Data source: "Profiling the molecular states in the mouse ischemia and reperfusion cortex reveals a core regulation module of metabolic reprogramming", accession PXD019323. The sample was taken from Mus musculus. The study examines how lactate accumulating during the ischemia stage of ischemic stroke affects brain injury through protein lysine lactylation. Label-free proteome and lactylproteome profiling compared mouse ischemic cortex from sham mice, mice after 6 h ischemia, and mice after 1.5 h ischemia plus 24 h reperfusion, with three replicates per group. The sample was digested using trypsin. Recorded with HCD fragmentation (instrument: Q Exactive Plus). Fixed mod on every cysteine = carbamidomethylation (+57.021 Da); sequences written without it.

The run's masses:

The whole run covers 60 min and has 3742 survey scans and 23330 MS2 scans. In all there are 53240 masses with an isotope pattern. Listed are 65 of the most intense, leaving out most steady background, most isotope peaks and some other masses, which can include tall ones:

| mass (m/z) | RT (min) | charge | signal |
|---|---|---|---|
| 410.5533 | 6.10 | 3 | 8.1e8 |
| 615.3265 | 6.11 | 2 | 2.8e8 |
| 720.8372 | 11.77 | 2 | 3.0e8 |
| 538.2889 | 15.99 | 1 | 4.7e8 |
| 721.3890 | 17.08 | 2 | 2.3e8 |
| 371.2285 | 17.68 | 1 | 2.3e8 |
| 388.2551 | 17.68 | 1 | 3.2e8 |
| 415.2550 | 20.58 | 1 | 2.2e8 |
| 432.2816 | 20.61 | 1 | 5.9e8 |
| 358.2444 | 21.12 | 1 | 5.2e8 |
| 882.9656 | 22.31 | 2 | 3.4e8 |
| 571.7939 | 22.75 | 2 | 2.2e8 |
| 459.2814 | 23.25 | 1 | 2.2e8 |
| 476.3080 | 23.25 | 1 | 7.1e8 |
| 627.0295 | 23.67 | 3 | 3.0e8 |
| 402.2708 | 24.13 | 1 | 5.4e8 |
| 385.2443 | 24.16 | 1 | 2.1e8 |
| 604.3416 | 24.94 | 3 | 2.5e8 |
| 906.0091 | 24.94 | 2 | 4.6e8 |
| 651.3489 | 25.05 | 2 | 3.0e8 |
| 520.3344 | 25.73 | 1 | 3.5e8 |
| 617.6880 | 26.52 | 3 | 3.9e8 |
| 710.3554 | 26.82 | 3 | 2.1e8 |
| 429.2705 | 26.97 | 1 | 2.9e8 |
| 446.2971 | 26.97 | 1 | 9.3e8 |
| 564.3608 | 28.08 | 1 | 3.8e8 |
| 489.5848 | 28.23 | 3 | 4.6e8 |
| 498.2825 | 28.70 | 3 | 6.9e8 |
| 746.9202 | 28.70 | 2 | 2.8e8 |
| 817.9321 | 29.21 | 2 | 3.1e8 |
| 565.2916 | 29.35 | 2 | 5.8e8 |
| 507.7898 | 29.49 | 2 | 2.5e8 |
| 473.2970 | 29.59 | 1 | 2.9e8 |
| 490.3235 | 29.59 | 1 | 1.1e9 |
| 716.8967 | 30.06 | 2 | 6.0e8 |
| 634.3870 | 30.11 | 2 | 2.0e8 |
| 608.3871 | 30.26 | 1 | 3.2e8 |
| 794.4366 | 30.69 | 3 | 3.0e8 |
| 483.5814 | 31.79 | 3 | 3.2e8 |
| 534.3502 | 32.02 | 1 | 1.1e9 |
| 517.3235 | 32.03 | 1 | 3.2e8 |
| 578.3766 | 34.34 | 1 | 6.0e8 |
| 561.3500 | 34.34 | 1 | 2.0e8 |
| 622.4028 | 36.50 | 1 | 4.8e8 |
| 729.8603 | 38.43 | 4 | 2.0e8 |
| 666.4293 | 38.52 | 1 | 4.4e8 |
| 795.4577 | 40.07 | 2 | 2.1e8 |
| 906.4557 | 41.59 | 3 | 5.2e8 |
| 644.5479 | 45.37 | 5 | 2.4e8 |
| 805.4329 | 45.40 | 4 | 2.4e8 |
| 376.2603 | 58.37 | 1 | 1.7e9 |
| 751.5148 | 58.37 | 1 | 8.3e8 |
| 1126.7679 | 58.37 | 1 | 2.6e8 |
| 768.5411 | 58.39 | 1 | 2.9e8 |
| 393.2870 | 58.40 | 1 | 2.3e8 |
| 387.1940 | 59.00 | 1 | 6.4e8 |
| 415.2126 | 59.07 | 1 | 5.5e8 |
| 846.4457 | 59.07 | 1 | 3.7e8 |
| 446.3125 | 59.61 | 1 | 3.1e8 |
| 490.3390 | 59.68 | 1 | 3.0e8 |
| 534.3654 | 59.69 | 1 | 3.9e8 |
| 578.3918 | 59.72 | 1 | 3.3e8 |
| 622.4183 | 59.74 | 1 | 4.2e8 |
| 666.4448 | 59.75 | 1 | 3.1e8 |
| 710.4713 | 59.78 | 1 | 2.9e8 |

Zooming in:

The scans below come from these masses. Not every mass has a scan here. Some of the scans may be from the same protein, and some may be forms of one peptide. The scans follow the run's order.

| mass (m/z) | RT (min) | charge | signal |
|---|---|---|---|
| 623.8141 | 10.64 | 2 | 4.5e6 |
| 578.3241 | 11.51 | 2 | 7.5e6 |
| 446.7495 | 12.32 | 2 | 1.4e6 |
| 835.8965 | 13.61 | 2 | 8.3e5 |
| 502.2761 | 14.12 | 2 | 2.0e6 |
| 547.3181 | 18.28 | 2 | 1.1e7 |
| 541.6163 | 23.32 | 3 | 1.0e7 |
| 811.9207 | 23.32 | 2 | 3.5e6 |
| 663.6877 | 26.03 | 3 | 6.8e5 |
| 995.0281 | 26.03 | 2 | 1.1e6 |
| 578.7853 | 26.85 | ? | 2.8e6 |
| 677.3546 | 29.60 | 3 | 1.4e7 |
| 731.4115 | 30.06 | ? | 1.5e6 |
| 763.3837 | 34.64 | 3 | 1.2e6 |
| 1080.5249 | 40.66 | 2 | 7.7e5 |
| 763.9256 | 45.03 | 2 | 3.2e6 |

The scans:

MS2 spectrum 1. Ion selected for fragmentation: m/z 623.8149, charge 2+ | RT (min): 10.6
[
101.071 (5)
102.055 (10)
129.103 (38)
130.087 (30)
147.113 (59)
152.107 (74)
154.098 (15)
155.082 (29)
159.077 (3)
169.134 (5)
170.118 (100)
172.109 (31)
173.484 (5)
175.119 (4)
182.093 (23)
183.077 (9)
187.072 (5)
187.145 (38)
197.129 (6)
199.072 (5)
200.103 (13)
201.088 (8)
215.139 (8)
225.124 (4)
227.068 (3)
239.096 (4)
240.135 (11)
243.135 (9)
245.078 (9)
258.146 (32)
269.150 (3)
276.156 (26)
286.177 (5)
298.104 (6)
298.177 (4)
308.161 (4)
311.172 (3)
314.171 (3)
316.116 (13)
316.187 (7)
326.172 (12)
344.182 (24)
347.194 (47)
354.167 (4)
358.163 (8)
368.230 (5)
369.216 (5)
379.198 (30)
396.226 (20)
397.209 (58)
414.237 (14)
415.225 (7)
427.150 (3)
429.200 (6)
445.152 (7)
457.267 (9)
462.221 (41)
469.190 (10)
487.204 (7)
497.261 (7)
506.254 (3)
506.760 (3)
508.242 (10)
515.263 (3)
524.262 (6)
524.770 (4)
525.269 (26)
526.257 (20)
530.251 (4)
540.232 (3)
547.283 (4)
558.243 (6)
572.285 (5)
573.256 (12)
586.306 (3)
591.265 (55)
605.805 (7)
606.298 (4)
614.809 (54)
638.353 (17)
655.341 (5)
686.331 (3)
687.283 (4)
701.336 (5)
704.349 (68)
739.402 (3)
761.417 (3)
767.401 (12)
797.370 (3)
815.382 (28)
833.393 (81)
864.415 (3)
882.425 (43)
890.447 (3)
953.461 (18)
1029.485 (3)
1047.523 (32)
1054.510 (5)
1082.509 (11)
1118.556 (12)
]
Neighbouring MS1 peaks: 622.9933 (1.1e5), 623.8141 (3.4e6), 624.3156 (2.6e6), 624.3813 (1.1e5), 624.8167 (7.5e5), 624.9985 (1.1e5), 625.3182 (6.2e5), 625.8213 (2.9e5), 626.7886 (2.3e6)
Explained peaks: a1 (101.07) | imm. E (102.06) | y1-H2O (129.10) | y1-NH3 (130.09) | y1 (147.11) | int DA-CO (159.08) | a2 (172.11) | b2-H2O (182.09) | b2-NH3 (183.08) | int DA (187.07) | b2 (200.10) | int AE (201.09) | int EI-CO (215.14) | int EI-H2O (225.12) | int ED-H2O (227.07) | int EI (243.14) | int ED (245.08) | y2-H2O (258.15) | y2 (276.16) | int AK[hydroxyisobutyryl] (286.18) | int EDA-H2O (298.10) | int EDA (316.12) | int K[hydroxyisobutyryl]E-CO (316.19) | int K[hydroxyisobutyryl]E-H2O (326.17) | int K[hydroxyisobutyryl]E (344.18) | y3 (347.19) | int IED (358.16) | b3-H2O (396.23) | b3-NH3 (397.21) | b3 (414.24) | int IEDA (429.20) | int K[hydroxyisobutyryl]EI (457.27) | y4 (462.22) | int EIED (487.20) | y8-H2O++ (515.26) | y8++ (524.26) | b4-H2O (525.27) | b4-NH3 (526.26) | y5-H2O (573.26) | int K[hydroxyisobutyryl]EIE (586.31) | y5 (591.27) | parent-H2O++ (614.81) | b5-H2O (638.35) | y6-H2O (686.33) | y6 (704.35) | b6-H2O (767.40) | y7-H2O (815.38) | y7 (833.39) | b7-H2O (882.43) | b8-H2O (953.46) | y8 (1047.52) | b9-H2O (1082.51) | y9 (1118.56)
Best hit: QAK[hydroxyisobutyryl]EIEDAEK [probable, 90%]

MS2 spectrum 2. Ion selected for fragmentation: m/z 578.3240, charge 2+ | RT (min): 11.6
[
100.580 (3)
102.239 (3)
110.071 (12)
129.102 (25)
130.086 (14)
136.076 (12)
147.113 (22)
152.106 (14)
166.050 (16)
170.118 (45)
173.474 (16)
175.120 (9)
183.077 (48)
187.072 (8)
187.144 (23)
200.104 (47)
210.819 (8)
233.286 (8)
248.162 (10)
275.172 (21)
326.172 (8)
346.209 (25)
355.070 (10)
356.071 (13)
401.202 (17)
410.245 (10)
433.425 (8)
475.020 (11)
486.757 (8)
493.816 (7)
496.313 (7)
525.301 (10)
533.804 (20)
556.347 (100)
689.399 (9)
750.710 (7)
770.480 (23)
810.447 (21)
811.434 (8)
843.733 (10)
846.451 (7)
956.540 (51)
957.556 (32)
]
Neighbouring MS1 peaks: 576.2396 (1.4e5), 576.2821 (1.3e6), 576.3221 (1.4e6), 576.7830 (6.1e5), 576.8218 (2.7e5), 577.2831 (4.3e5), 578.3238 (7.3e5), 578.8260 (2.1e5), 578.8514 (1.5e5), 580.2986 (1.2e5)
Explained peaks: y1-H2O (129.10) | y1-NH3 (130.09) | y1 (147.11) | b2-NH3 (183.08) | int GE (187.07) | b2 (200.10) | y3 (275.17) | y4 (346.21) | int GEK[hydroxyisobutyryl] (401.20) | int K[hydroxyisobutyryl]PLA (496.31) | y10-H2O++ (533.80) | y6 (556.35) | y7 (770.48) | y9 (956.54)
Best hit: AQGEK[hydroxyisobutyryl]PLAGAK [probable, 90%]

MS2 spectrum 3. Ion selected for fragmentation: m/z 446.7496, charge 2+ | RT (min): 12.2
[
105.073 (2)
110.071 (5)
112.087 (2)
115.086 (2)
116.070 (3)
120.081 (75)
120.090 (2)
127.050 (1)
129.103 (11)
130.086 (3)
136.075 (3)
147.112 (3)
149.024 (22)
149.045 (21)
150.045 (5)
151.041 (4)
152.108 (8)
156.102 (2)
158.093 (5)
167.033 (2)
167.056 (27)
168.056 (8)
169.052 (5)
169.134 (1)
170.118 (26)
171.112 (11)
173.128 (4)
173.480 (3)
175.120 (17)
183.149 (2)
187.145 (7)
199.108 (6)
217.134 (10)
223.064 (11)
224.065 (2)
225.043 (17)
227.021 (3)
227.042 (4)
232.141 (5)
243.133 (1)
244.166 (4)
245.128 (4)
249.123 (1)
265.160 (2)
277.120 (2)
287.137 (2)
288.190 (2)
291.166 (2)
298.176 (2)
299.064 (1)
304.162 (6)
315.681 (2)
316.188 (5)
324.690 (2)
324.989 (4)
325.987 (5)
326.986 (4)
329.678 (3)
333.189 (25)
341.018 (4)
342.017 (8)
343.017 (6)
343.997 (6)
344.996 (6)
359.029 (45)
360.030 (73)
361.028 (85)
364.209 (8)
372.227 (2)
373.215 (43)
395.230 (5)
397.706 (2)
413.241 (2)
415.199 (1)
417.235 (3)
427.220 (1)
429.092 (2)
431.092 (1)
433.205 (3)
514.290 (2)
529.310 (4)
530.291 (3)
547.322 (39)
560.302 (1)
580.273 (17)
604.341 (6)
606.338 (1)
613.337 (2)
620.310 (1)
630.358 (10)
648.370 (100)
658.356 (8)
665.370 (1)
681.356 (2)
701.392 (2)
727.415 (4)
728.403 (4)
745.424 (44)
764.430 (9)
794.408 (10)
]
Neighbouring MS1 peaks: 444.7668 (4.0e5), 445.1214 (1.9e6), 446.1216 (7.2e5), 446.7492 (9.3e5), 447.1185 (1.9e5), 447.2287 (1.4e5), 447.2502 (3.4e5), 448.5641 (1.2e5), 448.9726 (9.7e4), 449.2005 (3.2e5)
Explained peaks: imm. R-NH3 (112.09) | imm. F (120.08) | y1-NH3 (158.09) | int PT-CO (171.11) | y1 (175.12) | int PT (199.11) | a2 (217.13) | y2 (232.14) | b2 (245.13) | y4-H2O++ (265.16) | int TK[hydroxyisobutyryl]-H2O (298.18) | y5-H2O++ (315.68) | int TK[hydroxyisobutyryl] (316.19) | y5++ (324.69) | y3 (333.19) | y6-H2O++ (364.21) | y6++ (373.22) | int PTK[hydroxyisobutyryl]-H2O (395.23) | int PTK[hydroxyisobutyryl] (413.24) | int TK[hydroxyisobutyryl]T (417.24) | int PTK[hydroxyisobutyryl]T (514.29) | y4-H2O (529.31) | y4-NH3 (530.29) | y4 (547.32) | y5-H2O (630.36) | y5 (648.37) | y6-H2O (727.42) | y6-NH3 (728.40) | y6 (745.42)
Best hit: FPTK[hydroxyisobutyryl]TGR [probable, 90%]

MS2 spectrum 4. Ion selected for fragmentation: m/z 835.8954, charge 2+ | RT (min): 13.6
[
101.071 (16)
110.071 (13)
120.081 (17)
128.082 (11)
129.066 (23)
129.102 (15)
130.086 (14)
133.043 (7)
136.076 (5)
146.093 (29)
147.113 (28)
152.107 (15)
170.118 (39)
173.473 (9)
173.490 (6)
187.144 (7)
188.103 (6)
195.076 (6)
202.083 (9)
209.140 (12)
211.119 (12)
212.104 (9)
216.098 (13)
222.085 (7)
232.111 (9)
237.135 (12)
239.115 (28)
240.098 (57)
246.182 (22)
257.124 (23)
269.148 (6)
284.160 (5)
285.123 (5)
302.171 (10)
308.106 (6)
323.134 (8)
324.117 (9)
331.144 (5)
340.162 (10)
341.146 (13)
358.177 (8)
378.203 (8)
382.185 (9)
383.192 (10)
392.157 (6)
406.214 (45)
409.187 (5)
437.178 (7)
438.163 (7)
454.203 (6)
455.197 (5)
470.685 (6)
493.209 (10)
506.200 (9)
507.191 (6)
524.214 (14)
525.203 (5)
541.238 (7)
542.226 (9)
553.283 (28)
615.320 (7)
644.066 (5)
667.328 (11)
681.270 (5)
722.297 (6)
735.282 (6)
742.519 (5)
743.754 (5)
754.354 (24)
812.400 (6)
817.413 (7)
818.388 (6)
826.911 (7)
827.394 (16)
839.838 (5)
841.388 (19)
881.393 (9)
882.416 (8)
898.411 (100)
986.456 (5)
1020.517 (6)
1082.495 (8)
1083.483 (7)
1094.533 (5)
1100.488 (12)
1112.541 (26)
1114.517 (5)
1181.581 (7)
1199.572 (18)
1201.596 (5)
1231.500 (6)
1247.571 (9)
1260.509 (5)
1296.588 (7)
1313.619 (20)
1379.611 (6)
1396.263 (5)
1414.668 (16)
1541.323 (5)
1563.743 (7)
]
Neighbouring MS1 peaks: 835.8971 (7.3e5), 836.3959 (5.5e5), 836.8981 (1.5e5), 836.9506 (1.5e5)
Explained peaks: a1 (101.07) | imm. F (120.08) | y1-H2O (129.10) | y1-NH3 (130.09) | imm. C(cam) (133.04) | y1 (147.11) | int TN-CO (188.10) | int NS (202.08) | int TN (216.10) | b2-H2O (239.12) | b2-NH3 (240.10) | y2 (246.18) | b2 (257.12) | int SK[hydroxyisobutyryl]-H2O (284.16) | int SK[hydroxyisobutyryl] (302.17) | int FC (308.11) | b3-H2O (340.16) | b3-NH3 (341.15) | b3 (358.18) | y3 (406.21) | b4-H2O (454.20) | b4-NH3 (455.20) | b5-H2O (541.24) | b5-NH3 (542.23) | y4 (553.28) | y5 (667.33) | y6 (754.35) | b7-H2O (812.40) | parent-NH3++ (827.39) | y7 (841.39) | y8-NH3 (881.39) | y8 (898.41) | b9-H2O (986.46) | y9-H2O (1094.53) | b10-H2O (1100.49) | y9 (1112.54) | y10-H2O (1181.58) | y10 (1199.57) | b11-H2O (1247.57) | y11-NH3 (1296.59) | y11 (1313.62) | y12 (1414.67)
Best hit: QQTNSK[hydroxyisobutyryl]GSSNFCVK [probable, 90%]

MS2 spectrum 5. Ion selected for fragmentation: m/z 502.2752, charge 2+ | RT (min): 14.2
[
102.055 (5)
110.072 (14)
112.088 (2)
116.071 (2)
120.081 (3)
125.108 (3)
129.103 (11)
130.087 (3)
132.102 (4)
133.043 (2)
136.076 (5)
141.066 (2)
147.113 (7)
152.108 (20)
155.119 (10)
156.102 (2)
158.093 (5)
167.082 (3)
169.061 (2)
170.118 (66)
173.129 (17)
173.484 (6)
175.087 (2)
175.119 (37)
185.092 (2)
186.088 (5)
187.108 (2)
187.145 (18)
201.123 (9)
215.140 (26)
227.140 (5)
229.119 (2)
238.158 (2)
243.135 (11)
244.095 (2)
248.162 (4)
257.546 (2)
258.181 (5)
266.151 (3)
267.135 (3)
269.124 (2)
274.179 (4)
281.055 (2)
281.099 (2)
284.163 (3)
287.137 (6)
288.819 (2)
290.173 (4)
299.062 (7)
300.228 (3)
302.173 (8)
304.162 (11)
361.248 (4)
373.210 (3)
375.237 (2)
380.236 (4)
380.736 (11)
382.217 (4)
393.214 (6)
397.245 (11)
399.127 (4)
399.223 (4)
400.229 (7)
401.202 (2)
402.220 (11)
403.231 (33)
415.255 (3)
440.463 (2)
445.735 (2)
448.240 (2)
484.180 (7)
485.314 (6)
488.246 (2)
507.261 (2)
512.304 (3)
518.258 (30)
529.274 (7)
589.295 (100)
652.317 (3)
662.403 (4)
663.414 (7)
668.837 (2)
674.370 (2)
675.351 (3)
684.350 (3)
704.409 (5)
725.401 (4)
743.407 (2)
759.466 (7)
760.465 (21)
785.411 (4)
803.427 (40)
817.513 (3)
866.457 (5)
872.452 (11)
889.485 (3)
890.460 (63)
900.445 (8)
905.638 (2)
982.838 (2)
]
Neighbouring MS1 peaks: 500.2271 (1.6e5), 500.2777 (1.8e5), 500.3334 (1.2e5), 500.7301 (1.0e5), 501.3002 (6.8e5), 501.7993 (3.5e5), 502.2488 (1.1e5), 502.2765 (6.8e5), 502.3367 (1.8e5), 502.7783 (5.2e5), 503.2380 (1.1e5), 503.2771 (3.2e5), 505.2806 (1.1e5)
Explained peaks: imm. E (102.06) | imm. R-NH3 (112.09) | y1-NH3 (158.09) | a2 (173.13) | y1 (175.12) | b2 (201.12) | int VE (229.12) | int SK[hydroxyisobutyryl]-CO (274.18) | int SK[hydroxyisobutyryl]-H2O (284.16) | y2-NH3 (287.14) | int SK[hydroxyisobutyryl] (302.17) | y2 (304.16) | int SK[hydroxyisobutyryl]A (373.21) | y6-H2O++ (393.21) | b3-H2O (397.25) | int K[hydroxyisobutyryl]AD (401.20) | y6++ (402.22) | y3 (403.23) | b3 (415.26) | y7++ (445.74) | y4 (518.26) | y5 (589.30) | y6-H2O (785.41) | y6 (803.43) | y7-H2O (872.45) | y7 (890.46)
Best hit: LSK[hydroxyisobutyryl]ADVER [probable, 90%]

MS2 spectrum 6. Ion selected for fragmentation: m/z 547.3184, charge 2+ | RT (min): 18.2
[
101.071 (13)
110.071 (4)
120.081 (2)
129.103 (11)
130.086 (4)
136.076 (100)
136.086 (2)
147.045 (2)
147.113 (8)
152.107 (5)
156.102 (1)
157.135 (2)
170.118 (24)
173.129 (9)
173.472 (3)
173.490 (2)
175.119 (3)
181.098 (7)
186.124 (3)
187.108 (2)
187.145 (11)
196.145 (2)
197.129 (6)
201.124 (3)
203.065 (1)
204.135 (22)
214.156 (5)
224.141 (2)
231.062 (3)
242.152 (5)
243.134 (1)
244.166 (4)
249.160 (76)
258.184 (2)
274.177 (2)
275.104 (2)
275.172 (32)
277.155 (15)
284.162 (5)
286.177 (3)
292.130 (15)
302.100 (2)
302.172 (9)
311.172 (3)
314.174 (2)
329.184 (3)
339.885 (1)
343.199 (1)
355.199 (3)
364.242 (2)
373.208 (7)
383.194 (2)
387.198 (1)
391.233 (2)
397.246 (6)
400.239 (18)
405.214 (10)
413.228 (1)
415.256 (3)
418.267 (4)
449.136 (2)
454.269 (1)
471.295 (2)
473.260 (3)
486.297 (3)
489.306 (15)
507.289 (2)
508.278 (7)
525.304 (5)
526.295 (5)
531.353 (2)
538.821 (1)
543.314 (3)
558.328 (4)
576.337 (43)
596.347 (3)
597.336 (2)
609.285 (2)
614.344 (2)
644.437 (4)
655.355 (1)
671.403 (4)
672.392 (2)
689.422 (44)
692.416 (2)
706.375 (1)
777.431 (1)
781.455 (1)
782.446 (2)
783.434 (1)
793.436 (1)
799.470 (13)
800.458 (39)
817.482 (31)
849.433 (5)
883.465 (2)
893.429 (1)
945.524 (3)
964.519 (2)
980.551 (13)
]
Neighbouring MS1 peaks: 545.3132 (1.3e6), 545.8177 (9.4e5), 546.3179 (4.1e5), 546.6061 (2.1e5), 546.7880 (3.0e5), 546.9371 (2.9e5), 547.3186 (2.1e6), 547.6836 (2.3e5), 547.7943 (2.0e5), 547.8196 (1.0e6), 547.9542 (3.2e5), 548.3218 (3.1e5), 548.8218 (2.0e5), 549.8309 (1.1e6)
Explained peaks: imm. Q (101.07) | y1-H2O (129.10) | y1-NH3 (130.09) | imm. Y (136.08) | y1 (147.11) | int LS-CO (173.13) | y2-H2O (186.12) | y2-NH3 (187.11) | int LS (201.12) | y2 (204.14) | int QL-CO (214.16) | int QL (242.15) | a2 (249.16) | int K[hydroxyisobutyryl]A-CO (258.18) | int SK[hydroxyisobutyryl]-CO (274.18) | y3 (275.17) | b2 (277.16) | int SK[hydroxyisobutyryl]-H2O (284.16) | int K[hydroxyisobutyryl]A (286.18) | int YQ (292.13) | int SK[hydroxyisobutyryl] (302.17) | int QLS-H2O (311.17) | int QLS (329.18) | int K[hydroxyisobutyryl]AG (343.20) | int SK[hydroxyisobutyryl]A-H2O (355.20) | int SK[hydroxyisobutyryl]A (373.21) | int LSK[hydroxyisobutyryl]-H2O (397.25) | y7-H2O++ (400.24) | b3 (405.21) | int LSK[hydroxyisobutyryl] (415.26) | y4-H2O (471.30) | int LSK[hydroxyisobutyryl]A (486.30) | y4 (489.31) | int QLSK[hydroxyisobutyryl] (543.31) | y5-H2O (558.33) | y5 (576.34) | y6-NH3 (672.39) | y6 (689.42) | y7-H2O (799.47) | y7-NH3 (800.46) | y7 (817.48) | y8 (980.55)
Best hit: LYQLSK[hydroxyisobutyryl]AGK [probable, 90%]

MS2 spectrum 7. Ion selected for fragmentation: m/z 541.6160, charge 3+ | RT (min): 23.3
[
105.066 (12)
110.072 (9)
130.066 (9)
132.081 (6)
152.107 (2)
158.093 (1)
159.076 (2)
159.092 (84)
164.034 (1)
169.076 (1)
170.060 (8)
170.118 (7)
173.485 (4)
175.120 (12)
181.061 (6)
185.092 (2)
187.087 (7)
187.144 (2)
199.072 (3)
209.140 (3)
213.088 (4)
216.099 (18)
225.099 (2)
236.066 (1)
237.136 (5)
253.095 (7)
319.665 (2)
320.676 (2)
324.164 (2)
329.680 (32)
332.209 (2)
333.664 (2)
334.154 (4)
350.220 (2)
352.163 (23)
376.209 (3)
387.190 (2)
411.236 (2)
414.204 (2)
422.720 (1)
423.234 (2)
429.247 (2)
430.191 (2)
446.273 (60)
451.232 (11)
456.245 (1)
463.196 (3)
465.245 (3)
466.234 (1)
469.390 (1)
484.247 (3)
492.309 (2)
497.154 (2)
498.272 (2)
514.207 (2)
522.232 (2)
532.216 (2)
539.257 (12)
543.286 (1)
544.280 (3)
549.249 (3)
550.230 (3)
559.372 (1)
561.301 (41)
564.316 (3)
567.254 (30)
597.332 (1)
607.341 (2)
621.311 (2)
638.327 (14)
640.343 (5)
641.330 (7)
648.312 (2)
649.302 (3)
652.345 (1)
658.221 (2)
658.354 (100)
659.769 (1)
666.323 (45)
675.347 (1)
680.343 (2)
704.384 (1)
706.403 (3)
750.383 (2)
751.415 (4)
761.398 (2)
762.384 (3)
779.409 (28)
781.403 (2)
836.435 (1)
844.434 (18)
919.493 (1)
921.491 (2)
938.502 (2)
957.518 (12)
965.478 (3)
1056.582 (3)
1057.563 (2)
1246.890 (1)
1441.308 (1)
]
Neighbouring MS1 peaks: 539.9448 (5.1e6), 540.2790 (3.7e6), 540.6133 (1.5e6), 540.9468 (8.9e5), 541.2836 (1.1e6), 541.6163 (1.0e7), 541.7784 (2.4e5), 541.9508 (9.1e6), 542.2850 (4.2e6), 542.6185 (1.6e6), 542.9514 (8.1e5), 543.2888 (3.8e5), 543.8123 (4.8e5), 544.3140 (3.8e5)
Explained peaks: imm. H (110.07) | y1-NH3 (158.09) | imm. W (159.09) | y1 (175.12) | int PD-CO (185.09) | b2-NH3 (199.07) | int HV-CO (209.14) | int PD (213.09) | b2 (216.10) | int DH-CO (225.10) | int HV (237.14) | int DH (253.10) | y5-H2O++ (320.68) | y5++ (329.68) | b6++ (333.66) | int HVI (350.22) | int VDH (352.16) | int DGK[hydroxyisobutyryl] (387.19) | y6-NH3++ (414.20) | y6++ (422.72) | y3-NH3 (429.25) | b4 (430.19) | y3 (446.27) | int VDHV (451.23) | int DHVI (465.25) | a5 (539.26) | y4-H2O (543.29) | b5-NH3 (550.23) | y4 (561.30) | b5 (567.25) | y9++ (597.33) | a6 (638.33) | y5-H2O (640.34) | y5-NH3 (641.33) | b6-H2O (648.31) | b6-NH3 (649.30) | y5 (658.35) | b6 (666.32) | a7 (751.42) | b7-H2O (761.40) | b7-NH3 (762.38) | b7 (779.41) | y6 (844.43) | y7 (957.52) | b8 (965.48) | y8 (1056.58)
Best hit: SQVDHVIWPDGK[hydroxyisobutyryl]R [probable, 90%]

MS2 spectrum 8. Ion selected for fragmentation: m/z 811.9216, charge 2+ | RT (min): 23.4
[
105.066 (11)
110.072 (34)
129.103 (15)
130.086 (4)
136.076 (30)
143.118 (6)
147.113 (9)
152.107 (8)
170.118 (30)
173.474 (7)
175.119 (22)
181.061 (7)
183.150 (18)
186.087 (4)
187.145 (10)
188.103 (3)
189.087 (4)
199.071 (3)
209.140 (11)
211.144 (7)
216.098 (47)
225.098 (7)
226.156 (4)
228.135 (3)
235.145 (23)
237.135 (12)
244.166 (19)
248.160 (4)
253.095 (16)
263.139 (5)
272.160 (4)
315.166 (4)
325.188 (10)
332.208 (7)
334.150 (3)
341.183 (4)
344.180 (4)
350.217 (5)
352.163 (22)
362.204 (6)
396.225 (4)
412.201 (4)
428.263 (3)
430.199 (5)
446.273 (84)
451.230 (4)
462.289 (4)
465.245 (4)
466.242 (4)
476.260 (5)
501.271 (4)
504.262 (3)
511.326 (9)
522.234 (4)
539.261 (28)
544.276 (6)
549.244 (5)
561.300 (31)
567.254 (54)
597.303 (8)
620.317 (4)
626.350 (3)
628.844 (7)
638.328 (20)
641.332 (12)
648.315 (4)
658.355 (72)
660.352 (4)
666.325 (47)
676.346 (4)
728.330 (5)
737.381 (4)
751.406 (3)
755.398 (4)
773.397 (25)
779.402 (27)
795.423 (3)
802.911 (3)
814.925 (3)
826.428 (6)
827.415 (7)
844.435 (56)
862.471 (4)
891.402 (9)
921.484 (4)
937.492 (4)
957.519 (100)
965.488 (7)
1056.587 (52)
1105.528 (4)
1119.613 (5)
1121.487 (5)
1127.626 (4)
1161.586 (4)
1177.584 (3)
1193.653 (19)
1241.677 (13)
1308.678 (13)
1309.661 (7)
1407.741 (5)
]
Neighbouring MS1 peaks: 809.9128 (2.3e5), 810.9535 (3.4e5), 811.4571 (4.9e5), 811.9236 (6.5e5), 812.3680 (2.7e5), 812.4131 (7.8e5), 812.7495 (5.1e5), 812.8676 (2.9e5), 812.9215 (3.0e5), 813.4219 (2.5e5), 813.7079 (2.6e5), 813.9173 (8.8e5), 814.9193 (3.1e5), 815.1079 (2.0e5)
Same neutral mass as scan 7, at another charge and at about the same time. The peaks in common include scan 7's b8, y1, y3, y4, y5, y6, y7 and y8.
Explained peaks: imm. H (110.07) | y1 (175.12) | a2 (188.10) | b2-NH3 (199.07) | int HV-CO (209.14) | b2 (216.10) | int DH-CO (225.10) | int QV (228.14) | int HV (237.14) | int GK[hydroxyisobutyryl]-CO (244.17) | int DH (253.10) | int GK[hydroxyisobutyryl] (272.16) | b3 (315.17) | int HVI (350.22) | int VDH (352.16) | y3-H2O (428.26) | b4 (430.20) | y3 (446.27) | int VDHV (451.23) | int DHVI (465.25) | a5 (539.26) | y4-NH3 (544.28) | b5-H2O (549.24) | y4 (561.30) | b5 (567.25) | a6 (638.33) | y5-NH3 (641.33) | b6-H2O (648.32) | y5 (658.36) | b6 (666.33) | b7 (779.40) | parent-H2O++ (802.91) | y6-H2O (826.43) | y6-NH3 (827.42) | y6 (844.44) | a8 (937.49) | y7 (957.52) | b8 (965.49) | y8 (1056.59) | y9 (1193.65) | y10 (1308.68) | y11 (1407.74)
Best hit: SQVDHVIWPDGK[hydroxyisobutyryl]R [probable, 90%]

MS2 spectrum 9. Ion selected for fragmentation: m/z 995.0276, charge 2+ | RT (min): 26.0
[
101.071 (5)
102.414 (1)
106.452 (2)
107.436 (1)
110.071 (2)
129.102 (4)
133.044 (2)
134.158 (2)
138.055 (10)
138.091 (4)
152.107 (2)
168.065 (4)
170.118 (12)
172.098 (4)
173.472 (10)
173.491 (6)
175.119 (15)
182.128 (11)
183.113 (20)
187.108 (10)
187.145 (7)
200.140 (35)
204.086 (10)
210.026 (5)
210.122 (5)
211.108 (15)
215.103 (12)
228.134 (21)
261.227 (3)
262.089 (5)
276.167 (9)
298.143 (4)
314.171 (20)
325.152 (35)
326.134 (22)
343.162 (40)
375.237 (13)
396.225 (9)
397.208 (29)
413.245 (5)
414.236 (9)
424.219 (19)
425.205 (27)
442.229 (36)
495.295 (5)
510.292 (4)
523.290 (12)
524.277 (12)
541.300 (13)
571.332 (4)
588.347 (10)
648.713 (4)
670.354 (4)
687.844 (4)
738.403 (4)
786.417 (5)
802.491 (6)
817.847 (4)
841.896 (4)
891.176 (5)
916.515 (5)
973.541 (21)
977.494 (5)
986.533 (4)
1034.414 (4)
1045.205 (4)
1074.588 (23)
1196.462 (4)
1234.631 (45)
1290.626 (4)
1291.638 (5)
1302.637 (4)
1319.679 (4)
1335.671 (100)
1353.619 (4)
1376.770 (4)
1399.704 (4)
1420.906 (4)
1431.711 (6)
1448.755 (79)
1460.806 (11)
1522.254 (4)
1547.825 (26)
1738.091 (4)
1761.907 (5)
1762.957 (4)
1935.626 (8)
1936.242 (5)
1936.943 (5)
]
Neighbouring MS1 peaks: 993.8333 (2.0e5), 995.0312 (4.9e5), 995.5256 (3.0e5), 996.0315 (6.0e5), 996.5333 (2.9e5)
Explained peaks: a1 (101.07) | imm. C(cam) (133.04) | y1 (175.12) | int VD-CO (187.11) | a2 (200.14) | b2-H2O (210.12) | b2-NH3 (211.11) | int VD (215.10) | b2 (228.13) | y2 (276.17) | int VDV (314.17) | b3-H2O (325.15) | b3-NH3 (326.13) | b3 (343.16) | y3 (375.24) | a4 (414.24) | b4-H2O (424.22) | b4-NH3 (425.21) | b4 (442.23) | b5-H2O (523.29) | b5-NH3 (524.28) | b5 (541.30) | y5 (588.35) | b7-NH3 (738.40) | y7 (916.52) | y8 (973.54) | y9 (1074.59) | y10 (1234.63) | y11 (1335.67) | y12 (1448.76) | y13 (1547.83) | y15 (1761.91)
Best hit: QVDVVITCTGNK[hydroxyisobutyryl]NVVTR [probable, 90%]

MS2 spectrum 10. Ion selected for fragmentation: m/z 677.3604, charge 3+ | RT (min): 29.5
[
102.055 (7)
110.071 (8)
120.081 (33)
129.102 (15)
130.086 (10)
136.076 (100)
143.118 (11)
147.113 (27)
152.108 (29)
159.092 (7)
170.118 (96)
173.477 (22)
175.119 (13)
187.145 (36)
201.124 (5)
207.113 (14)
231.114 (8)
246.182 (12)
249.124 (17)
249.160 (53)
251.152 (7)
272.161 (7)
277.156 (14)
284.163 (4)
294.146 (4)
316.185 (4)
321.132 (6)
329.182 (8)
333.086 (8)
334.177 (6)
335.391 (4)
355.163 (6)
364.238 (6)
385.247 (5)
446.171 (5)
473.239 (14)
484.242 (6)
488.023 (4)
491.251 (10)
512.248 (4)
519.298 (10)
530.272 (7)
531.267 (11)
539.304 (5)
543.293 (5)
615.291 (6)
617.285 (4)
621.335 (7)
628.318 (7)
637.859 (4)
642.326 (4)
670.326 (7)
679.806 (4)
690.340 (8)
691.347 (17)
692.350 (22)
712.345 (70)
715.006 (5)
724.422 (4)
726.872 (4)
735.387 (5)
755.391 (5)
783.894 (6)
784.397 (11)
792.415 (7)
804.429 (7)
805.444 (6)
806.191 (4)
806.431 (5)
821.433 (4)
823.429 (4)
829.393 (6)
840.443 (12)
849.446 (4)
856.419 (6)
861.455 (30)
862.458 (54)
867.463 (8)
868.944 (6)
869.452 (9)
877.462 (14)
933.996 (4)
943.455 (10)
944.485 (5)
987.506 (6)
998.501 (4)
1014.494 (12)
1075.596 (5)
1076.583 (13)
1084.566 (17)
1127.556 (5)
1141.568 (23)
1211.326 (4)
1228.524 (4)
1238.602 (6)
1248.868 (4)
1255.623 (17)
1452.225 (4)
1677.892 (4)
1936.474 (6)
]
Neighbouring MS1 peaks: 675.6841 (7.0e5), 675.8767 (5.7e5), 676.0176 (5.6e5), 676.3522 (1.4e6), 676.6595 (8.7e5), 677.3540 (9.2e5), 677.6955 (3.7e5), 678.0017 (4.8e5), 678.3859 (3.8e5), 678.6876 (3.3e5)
Explained peaks: imm. F (120.08) | imm. Y (136.08) | y1 (175.12) | a2 (249.16) | b2 (277.16) | b3 (334.18) | b5-H2O (543.29) | y4 (615.29) | y10++ (628.32) | y5 (712.35) | y11-NH3++ (726.87) | y11++ (735.39) | y12-NH3++ (783.89) | y12-NH3++ isotope (784.40) | y12++ (792.42) | y6 (840.44) | y14-NH3++ (868.94) | y14-NH3++ isotope (869.45) | y14++ (877.46) | y15++ (934.00) | y7 (987.51) | y8 (1084.57) | y9 (1141.57) | y10-NH3 (1238.60) | y10 (1255.62)
Best hit: YLGLNK[hydroxyisobutyryl]NGPFKPNYYR [probable, 90%]

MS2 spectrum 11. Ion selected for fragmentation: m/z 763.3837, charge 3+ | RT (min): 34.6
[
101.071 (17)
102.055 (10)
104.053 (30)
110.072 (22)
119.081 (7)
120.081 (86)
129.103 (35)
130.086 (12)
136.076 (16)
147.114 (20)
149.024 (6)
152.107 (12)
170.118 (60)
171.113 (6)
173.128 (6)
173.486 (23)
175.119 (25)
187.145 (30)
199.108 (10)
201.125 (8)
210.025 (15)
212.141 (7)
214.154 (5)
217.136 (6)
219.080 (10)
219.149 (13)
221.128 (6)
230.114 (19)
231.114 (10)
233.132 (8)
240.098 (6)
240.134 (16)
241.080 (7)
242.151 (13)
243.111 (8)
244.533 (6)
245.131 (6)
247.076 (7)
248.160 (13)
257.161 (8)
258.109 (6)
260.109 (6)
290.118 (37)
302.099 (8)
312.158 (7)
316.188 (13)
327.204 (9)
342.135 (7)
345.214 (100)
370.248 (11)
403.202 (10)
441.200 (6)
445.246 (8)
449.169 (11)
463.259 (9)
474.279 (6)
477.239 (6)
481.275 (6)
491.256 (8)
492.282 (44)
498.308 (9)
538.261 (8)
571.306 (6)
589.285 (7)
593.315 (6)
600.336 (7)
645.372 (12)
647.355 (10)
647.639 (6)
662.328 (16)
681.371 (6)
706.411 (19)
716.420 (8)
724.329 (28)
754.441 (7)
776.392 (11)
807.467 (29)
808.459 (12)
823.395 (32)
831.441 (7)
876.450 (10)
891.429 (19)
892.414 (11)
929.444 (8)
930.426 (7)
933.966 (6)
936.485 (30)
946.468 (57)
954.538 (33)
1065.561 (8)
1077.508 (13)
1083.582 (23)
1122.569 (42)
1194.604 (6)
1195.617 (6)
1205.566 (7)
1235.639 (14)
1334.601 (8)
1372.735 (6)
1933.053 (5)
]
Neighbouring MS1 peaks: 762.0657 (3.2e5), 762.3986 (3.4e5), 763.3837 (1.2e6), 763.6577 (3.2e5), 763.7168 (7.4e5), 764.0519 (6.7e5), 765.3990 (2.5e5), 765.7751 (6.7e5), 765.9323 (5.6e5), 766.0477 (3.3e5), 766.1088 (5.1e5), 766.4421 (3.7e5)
Explained peaks: imm. Q (101.07) | imm. E (102.06) | imm. M (104.05) | b2-H2O++ (120.08) | y1-H2O (129.10) | y1-NH3 (130.09) | y1 (147.11) | int PT-CO (171.11) | int PT (199.11) | int QI-CO (214.15) | int FP-CO (217.14) | int DM-CO (219.08) | int QE-CO (230.11) | int QE-H2O (240.10) | b2-NH3 (240.13) | int QI (242.15) | int FP (245.13) | int DM (247.08) | y2 (248.16) | b2 (257.16) | int QE (258.11) | int MQ (260.11) | int ADD (302.10) | int TK[hydroxyisobutyryl] (316.19) | y3-H2O (327.20) | y3 (345.21) | b3 (370.25) | int FTK[hydroxyisobutyryl]-H2O (445.25) | int FADD (449.17) | int FTK[hydroxyisobutyryl] (463.26) | y4-H2O (474.28) | b4-NH3 (481.28) | y4 (492.28) | b4 (498.31) | b5 (645.37) | y5 (706.41) | b6 (716.42) | y6 (807.47) | b7 (831.44) | b8-NH3 (929.44) | b8 (946.47) | y7 (954.54) | y8-H2O (1065.56) | b9 (1077.51) | y8 (1083.58) | y9-NH3 (1194.60) | y9-NH3 isotope (1195.62) | b10 (1205.57) | b11 (1334.60)
Best hit: KQIQFADDMQEFTK[hydroxyisobutyryl]FPTK [probable, 90%]

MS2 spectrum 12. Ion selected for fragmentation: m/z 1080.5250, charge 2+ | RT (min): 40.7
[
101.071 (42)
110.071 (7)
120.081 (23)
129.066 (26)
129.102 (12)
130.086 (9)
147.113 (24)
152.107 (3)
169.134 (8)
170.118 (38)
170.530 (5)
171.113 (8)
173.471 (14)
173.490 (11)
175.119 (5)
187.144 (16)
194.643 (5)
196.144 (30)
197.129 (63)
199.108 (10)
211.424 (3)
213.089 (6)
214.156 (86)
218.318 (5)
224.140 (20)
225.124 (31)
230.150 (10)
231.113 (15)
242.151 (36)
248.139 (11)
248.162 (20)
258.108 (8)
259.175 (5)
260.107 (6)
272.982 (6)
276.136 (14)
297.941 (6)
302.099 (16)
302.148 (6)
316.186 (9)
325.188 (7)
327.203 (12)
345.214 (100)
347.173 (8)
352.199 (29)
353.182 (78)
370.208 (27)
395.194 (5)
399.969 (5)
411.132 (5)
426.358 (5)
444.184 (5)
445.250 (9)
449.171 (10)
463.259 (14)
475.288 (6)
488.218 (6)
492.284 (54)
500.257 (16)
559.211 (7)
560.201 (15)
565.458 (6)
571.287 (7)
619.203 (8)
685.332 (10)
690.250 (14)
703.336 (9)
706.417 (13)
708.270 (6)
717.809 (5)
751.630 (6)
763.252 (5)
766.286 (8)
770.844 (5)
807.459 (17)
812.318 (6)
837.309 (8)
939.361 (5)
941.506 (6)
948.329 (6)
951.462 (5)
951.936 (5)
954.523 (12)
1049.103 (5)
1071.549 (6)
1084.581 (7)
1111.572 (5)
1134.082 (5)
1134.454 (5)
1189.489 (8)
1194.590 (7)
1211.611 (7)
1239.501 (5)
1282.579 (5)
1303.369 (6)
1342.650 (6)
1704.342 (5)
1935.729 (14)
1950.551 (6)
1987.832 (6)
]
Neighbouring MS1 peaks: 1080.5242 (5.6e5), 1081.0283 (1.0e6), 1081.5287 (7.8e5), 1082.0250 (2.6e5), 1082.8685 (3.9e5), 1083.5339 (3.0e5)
Compared with scan 11, this peptide measures about 128.09 Da lighter. The peaks in common include that scan's y1, y2, y3, y4, y5, y6 and y7. Shifted by that mass: scan 11's b3 to 242.15 (b2 here), b4 to 370.21 (b3 here), b7 to 703.34 (b6 here).
Explained peaks: a1 (101.07) | imm. F (120.08) | y1-H2O (129.10) | y1-NH3 (130.09) | y1 (147.11) | int PT-CO (171.11) | int PT (199.11) | a2 (214.16) | b2-H2O (224.14) | b2-NH3 (225.12) | y2-H2O (230.15) | b2 (242.15) | int QF-CO (248.14) | y2 (248.16) | int QE (258.11) | int MQ (260.11) | int QF (276.14) | int ADD (302.10) | int TK[hydroxyisobutyryl] (316.19) | y3-H2O (327.20) | y3 (345.21) | int QFA (347.17) | b3-H2O (352.20) | b3-NH3 (353.18) | b3 (370.21) | int FTK[hydroxyisobutyryl] (463.26) | y4 (492.28) | b4-NH3 (500.26) | b5-NH3 (571.29) | b6-H2O (685.33) | b6 (703.34) | y5 (706.42) | y6 (807.46) | y7 (954.52) | b10-NH3 (1189.49) | y9-NH3 (1194.59) | y9 (1211.61) | y10 (1342.65)
Best hit: QIQFADDMQEFTK[hydroxyisobutyryl]FPTK [probable, 90%]

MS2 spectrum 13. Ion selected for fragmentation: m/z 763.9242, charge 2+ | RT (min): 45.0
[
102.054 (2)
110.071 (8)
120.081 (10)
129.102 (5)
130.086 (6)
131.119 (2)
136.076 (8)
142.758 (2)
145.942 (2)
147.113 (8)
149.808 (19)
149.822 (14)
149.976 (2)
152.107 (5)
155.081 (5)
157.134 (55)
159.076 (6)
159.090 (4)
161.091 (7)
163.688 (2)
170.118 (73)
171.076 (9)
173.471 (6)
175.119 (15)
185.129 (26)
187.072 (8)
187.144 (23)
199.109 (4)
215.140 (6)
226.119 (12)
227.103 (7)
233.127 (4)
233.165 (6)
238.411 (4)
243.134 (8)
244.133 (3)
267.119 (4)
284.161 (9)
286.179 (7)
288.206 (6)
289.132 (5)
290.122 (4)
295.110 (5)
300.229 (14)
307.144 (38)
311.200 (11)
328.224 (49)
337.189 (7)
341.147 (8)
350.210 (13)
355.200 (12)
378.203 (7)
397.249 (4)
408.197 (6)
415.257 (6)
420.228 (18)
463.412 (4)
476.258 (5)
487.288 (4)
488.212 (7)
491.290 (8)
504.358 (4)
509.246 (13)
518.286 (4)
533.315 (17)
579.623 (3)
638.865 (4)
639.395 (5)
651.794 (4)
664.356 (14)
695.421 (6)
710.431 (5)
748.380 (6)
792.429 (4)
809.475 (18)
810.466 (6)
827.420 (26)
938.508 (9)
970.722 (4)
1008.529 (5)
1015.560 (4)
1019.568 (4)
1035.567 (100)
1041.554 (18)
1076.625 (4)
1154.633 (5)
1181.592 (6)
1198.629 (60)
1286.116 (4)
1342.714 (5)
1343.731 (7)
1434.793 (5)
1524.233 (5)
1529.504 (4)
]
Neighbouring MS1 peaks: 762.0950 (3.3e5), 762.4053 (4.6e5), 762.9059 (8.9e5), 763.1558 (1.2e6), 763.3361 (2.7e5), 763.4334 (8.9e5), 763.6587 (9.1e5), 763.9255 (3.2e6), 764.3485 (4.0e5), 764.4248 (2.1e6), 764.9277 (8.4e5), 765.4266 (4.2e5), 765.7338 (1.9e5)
Explained peaks: y1-H2O (129.10) | y1-NH3 (130.09) | imm. Y (136.08) | y1 (147.11) | a2 (157.13) | b2 (185.13) | b3 (286.18) | y2-H2O (289.13) | y2-NH3 (290.12) | y2 (307.14) | b4-H2O (355.20) | int SLK[hydroxyisobutyryl]-H2O (397.25) | int YML (408.20) | int SLK[hydroxyisobutyryl] (415.26) | y3 (420.23) | int LK[hydroxyisobutyryl]Y (491.29) | int K[hydroxyisobutyryl]YM (509.25) | y4 (533.32) | y5 (664.36) | y6 (827.42) | y7 (1041.55) | y8 (1154.63) | y10 (1342.71)
Best hit: AITSLK[hydroxyisobutyryl]YMLLCK [probable, 90%]

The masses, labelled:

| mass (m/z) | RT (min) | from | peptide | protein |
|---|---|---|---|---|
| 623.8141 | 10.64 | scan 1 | QAK[hydroxyisobutyryl]EIEDAEK | Ahcyl1 |
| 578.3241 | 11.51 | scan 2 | AQGEK[hydroxyisobutyryl]PLAGAK | Ahcyl1 (or a close relative) |
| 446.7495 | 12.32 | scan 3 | FPTK[hydroxyisobutyryl]TGR | Ahcyl1 |
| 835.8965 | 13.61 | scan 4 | QQTNSK[hydroxyisobutyryl]GSSNFCVK | Ahcyl1 |
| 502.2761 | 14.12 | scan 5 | LSK[hydroxyisobutyryl]ADVER | Psmd11 |
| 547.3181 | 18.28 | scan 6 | LYQLSK[hydroxyisobutyryl]AGK | Ahcyl1 (or a close relative) |
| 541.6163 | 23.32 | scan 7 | SQVDHVIWPDGK[hydroxyisobutyryl]R | Ahcyl1 (or a close relative) |
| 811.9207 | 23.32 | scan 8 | SQVDHVIWPDGK[hydroxyisobutyryl]R | Ahcyl1 (or a close relative) |
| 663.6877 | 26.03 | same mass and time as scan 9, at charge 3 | QVDVVITCTGNK[hydroxyisobutyryl]NVVTR | Ahcyl1 |
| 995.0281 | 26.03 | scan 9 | QVDVVITCTGNK[hydroxyisobutyryl]NVVTR | Ahcyl1 |
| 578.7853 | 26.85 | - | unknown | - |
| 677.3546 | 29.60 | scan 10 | YLGLNK[hydroxyisobutyryl]NGPFKPNYYR | Ahcyl1 (or a close relative) |
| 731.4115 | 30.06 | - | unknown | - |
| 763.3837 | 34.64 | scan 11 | KQIQFADDMQEFTK[hydroxyisobutyryl]FPTK | Ahcyl1 |
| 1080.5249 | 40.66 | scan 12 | QIQFADDMQEFTK[hydroxyisobutyryl]FPTK | Ahcyl1 |
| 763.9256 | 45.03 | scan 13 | AITSLK[hydroxyisobutyryl]YMLLCK | Psmd11 |

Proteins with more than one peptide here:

- Scans 1, 2, 3, 4, 6, 7, 8, 9, 10, 11 and 12: 10 peptides of S-adenosylhomocysteine hydrolase-like protein 1 (Ahcyl1, Q80SW1). These scans cover residues 18-27, 40-60, 95-108, 137-147, 262-270, 366-382, 421-433 and 514-529 of its 530 residues. 4 of the peptides could also come from a close relative.
- Scans 5 and 13: 2 peptides of 26S proteasome non-ATPase regulatory subunit 11 (Psmd11, Q8BG32). These scans cover residues 247-258 and 356-363 of its 422 residues.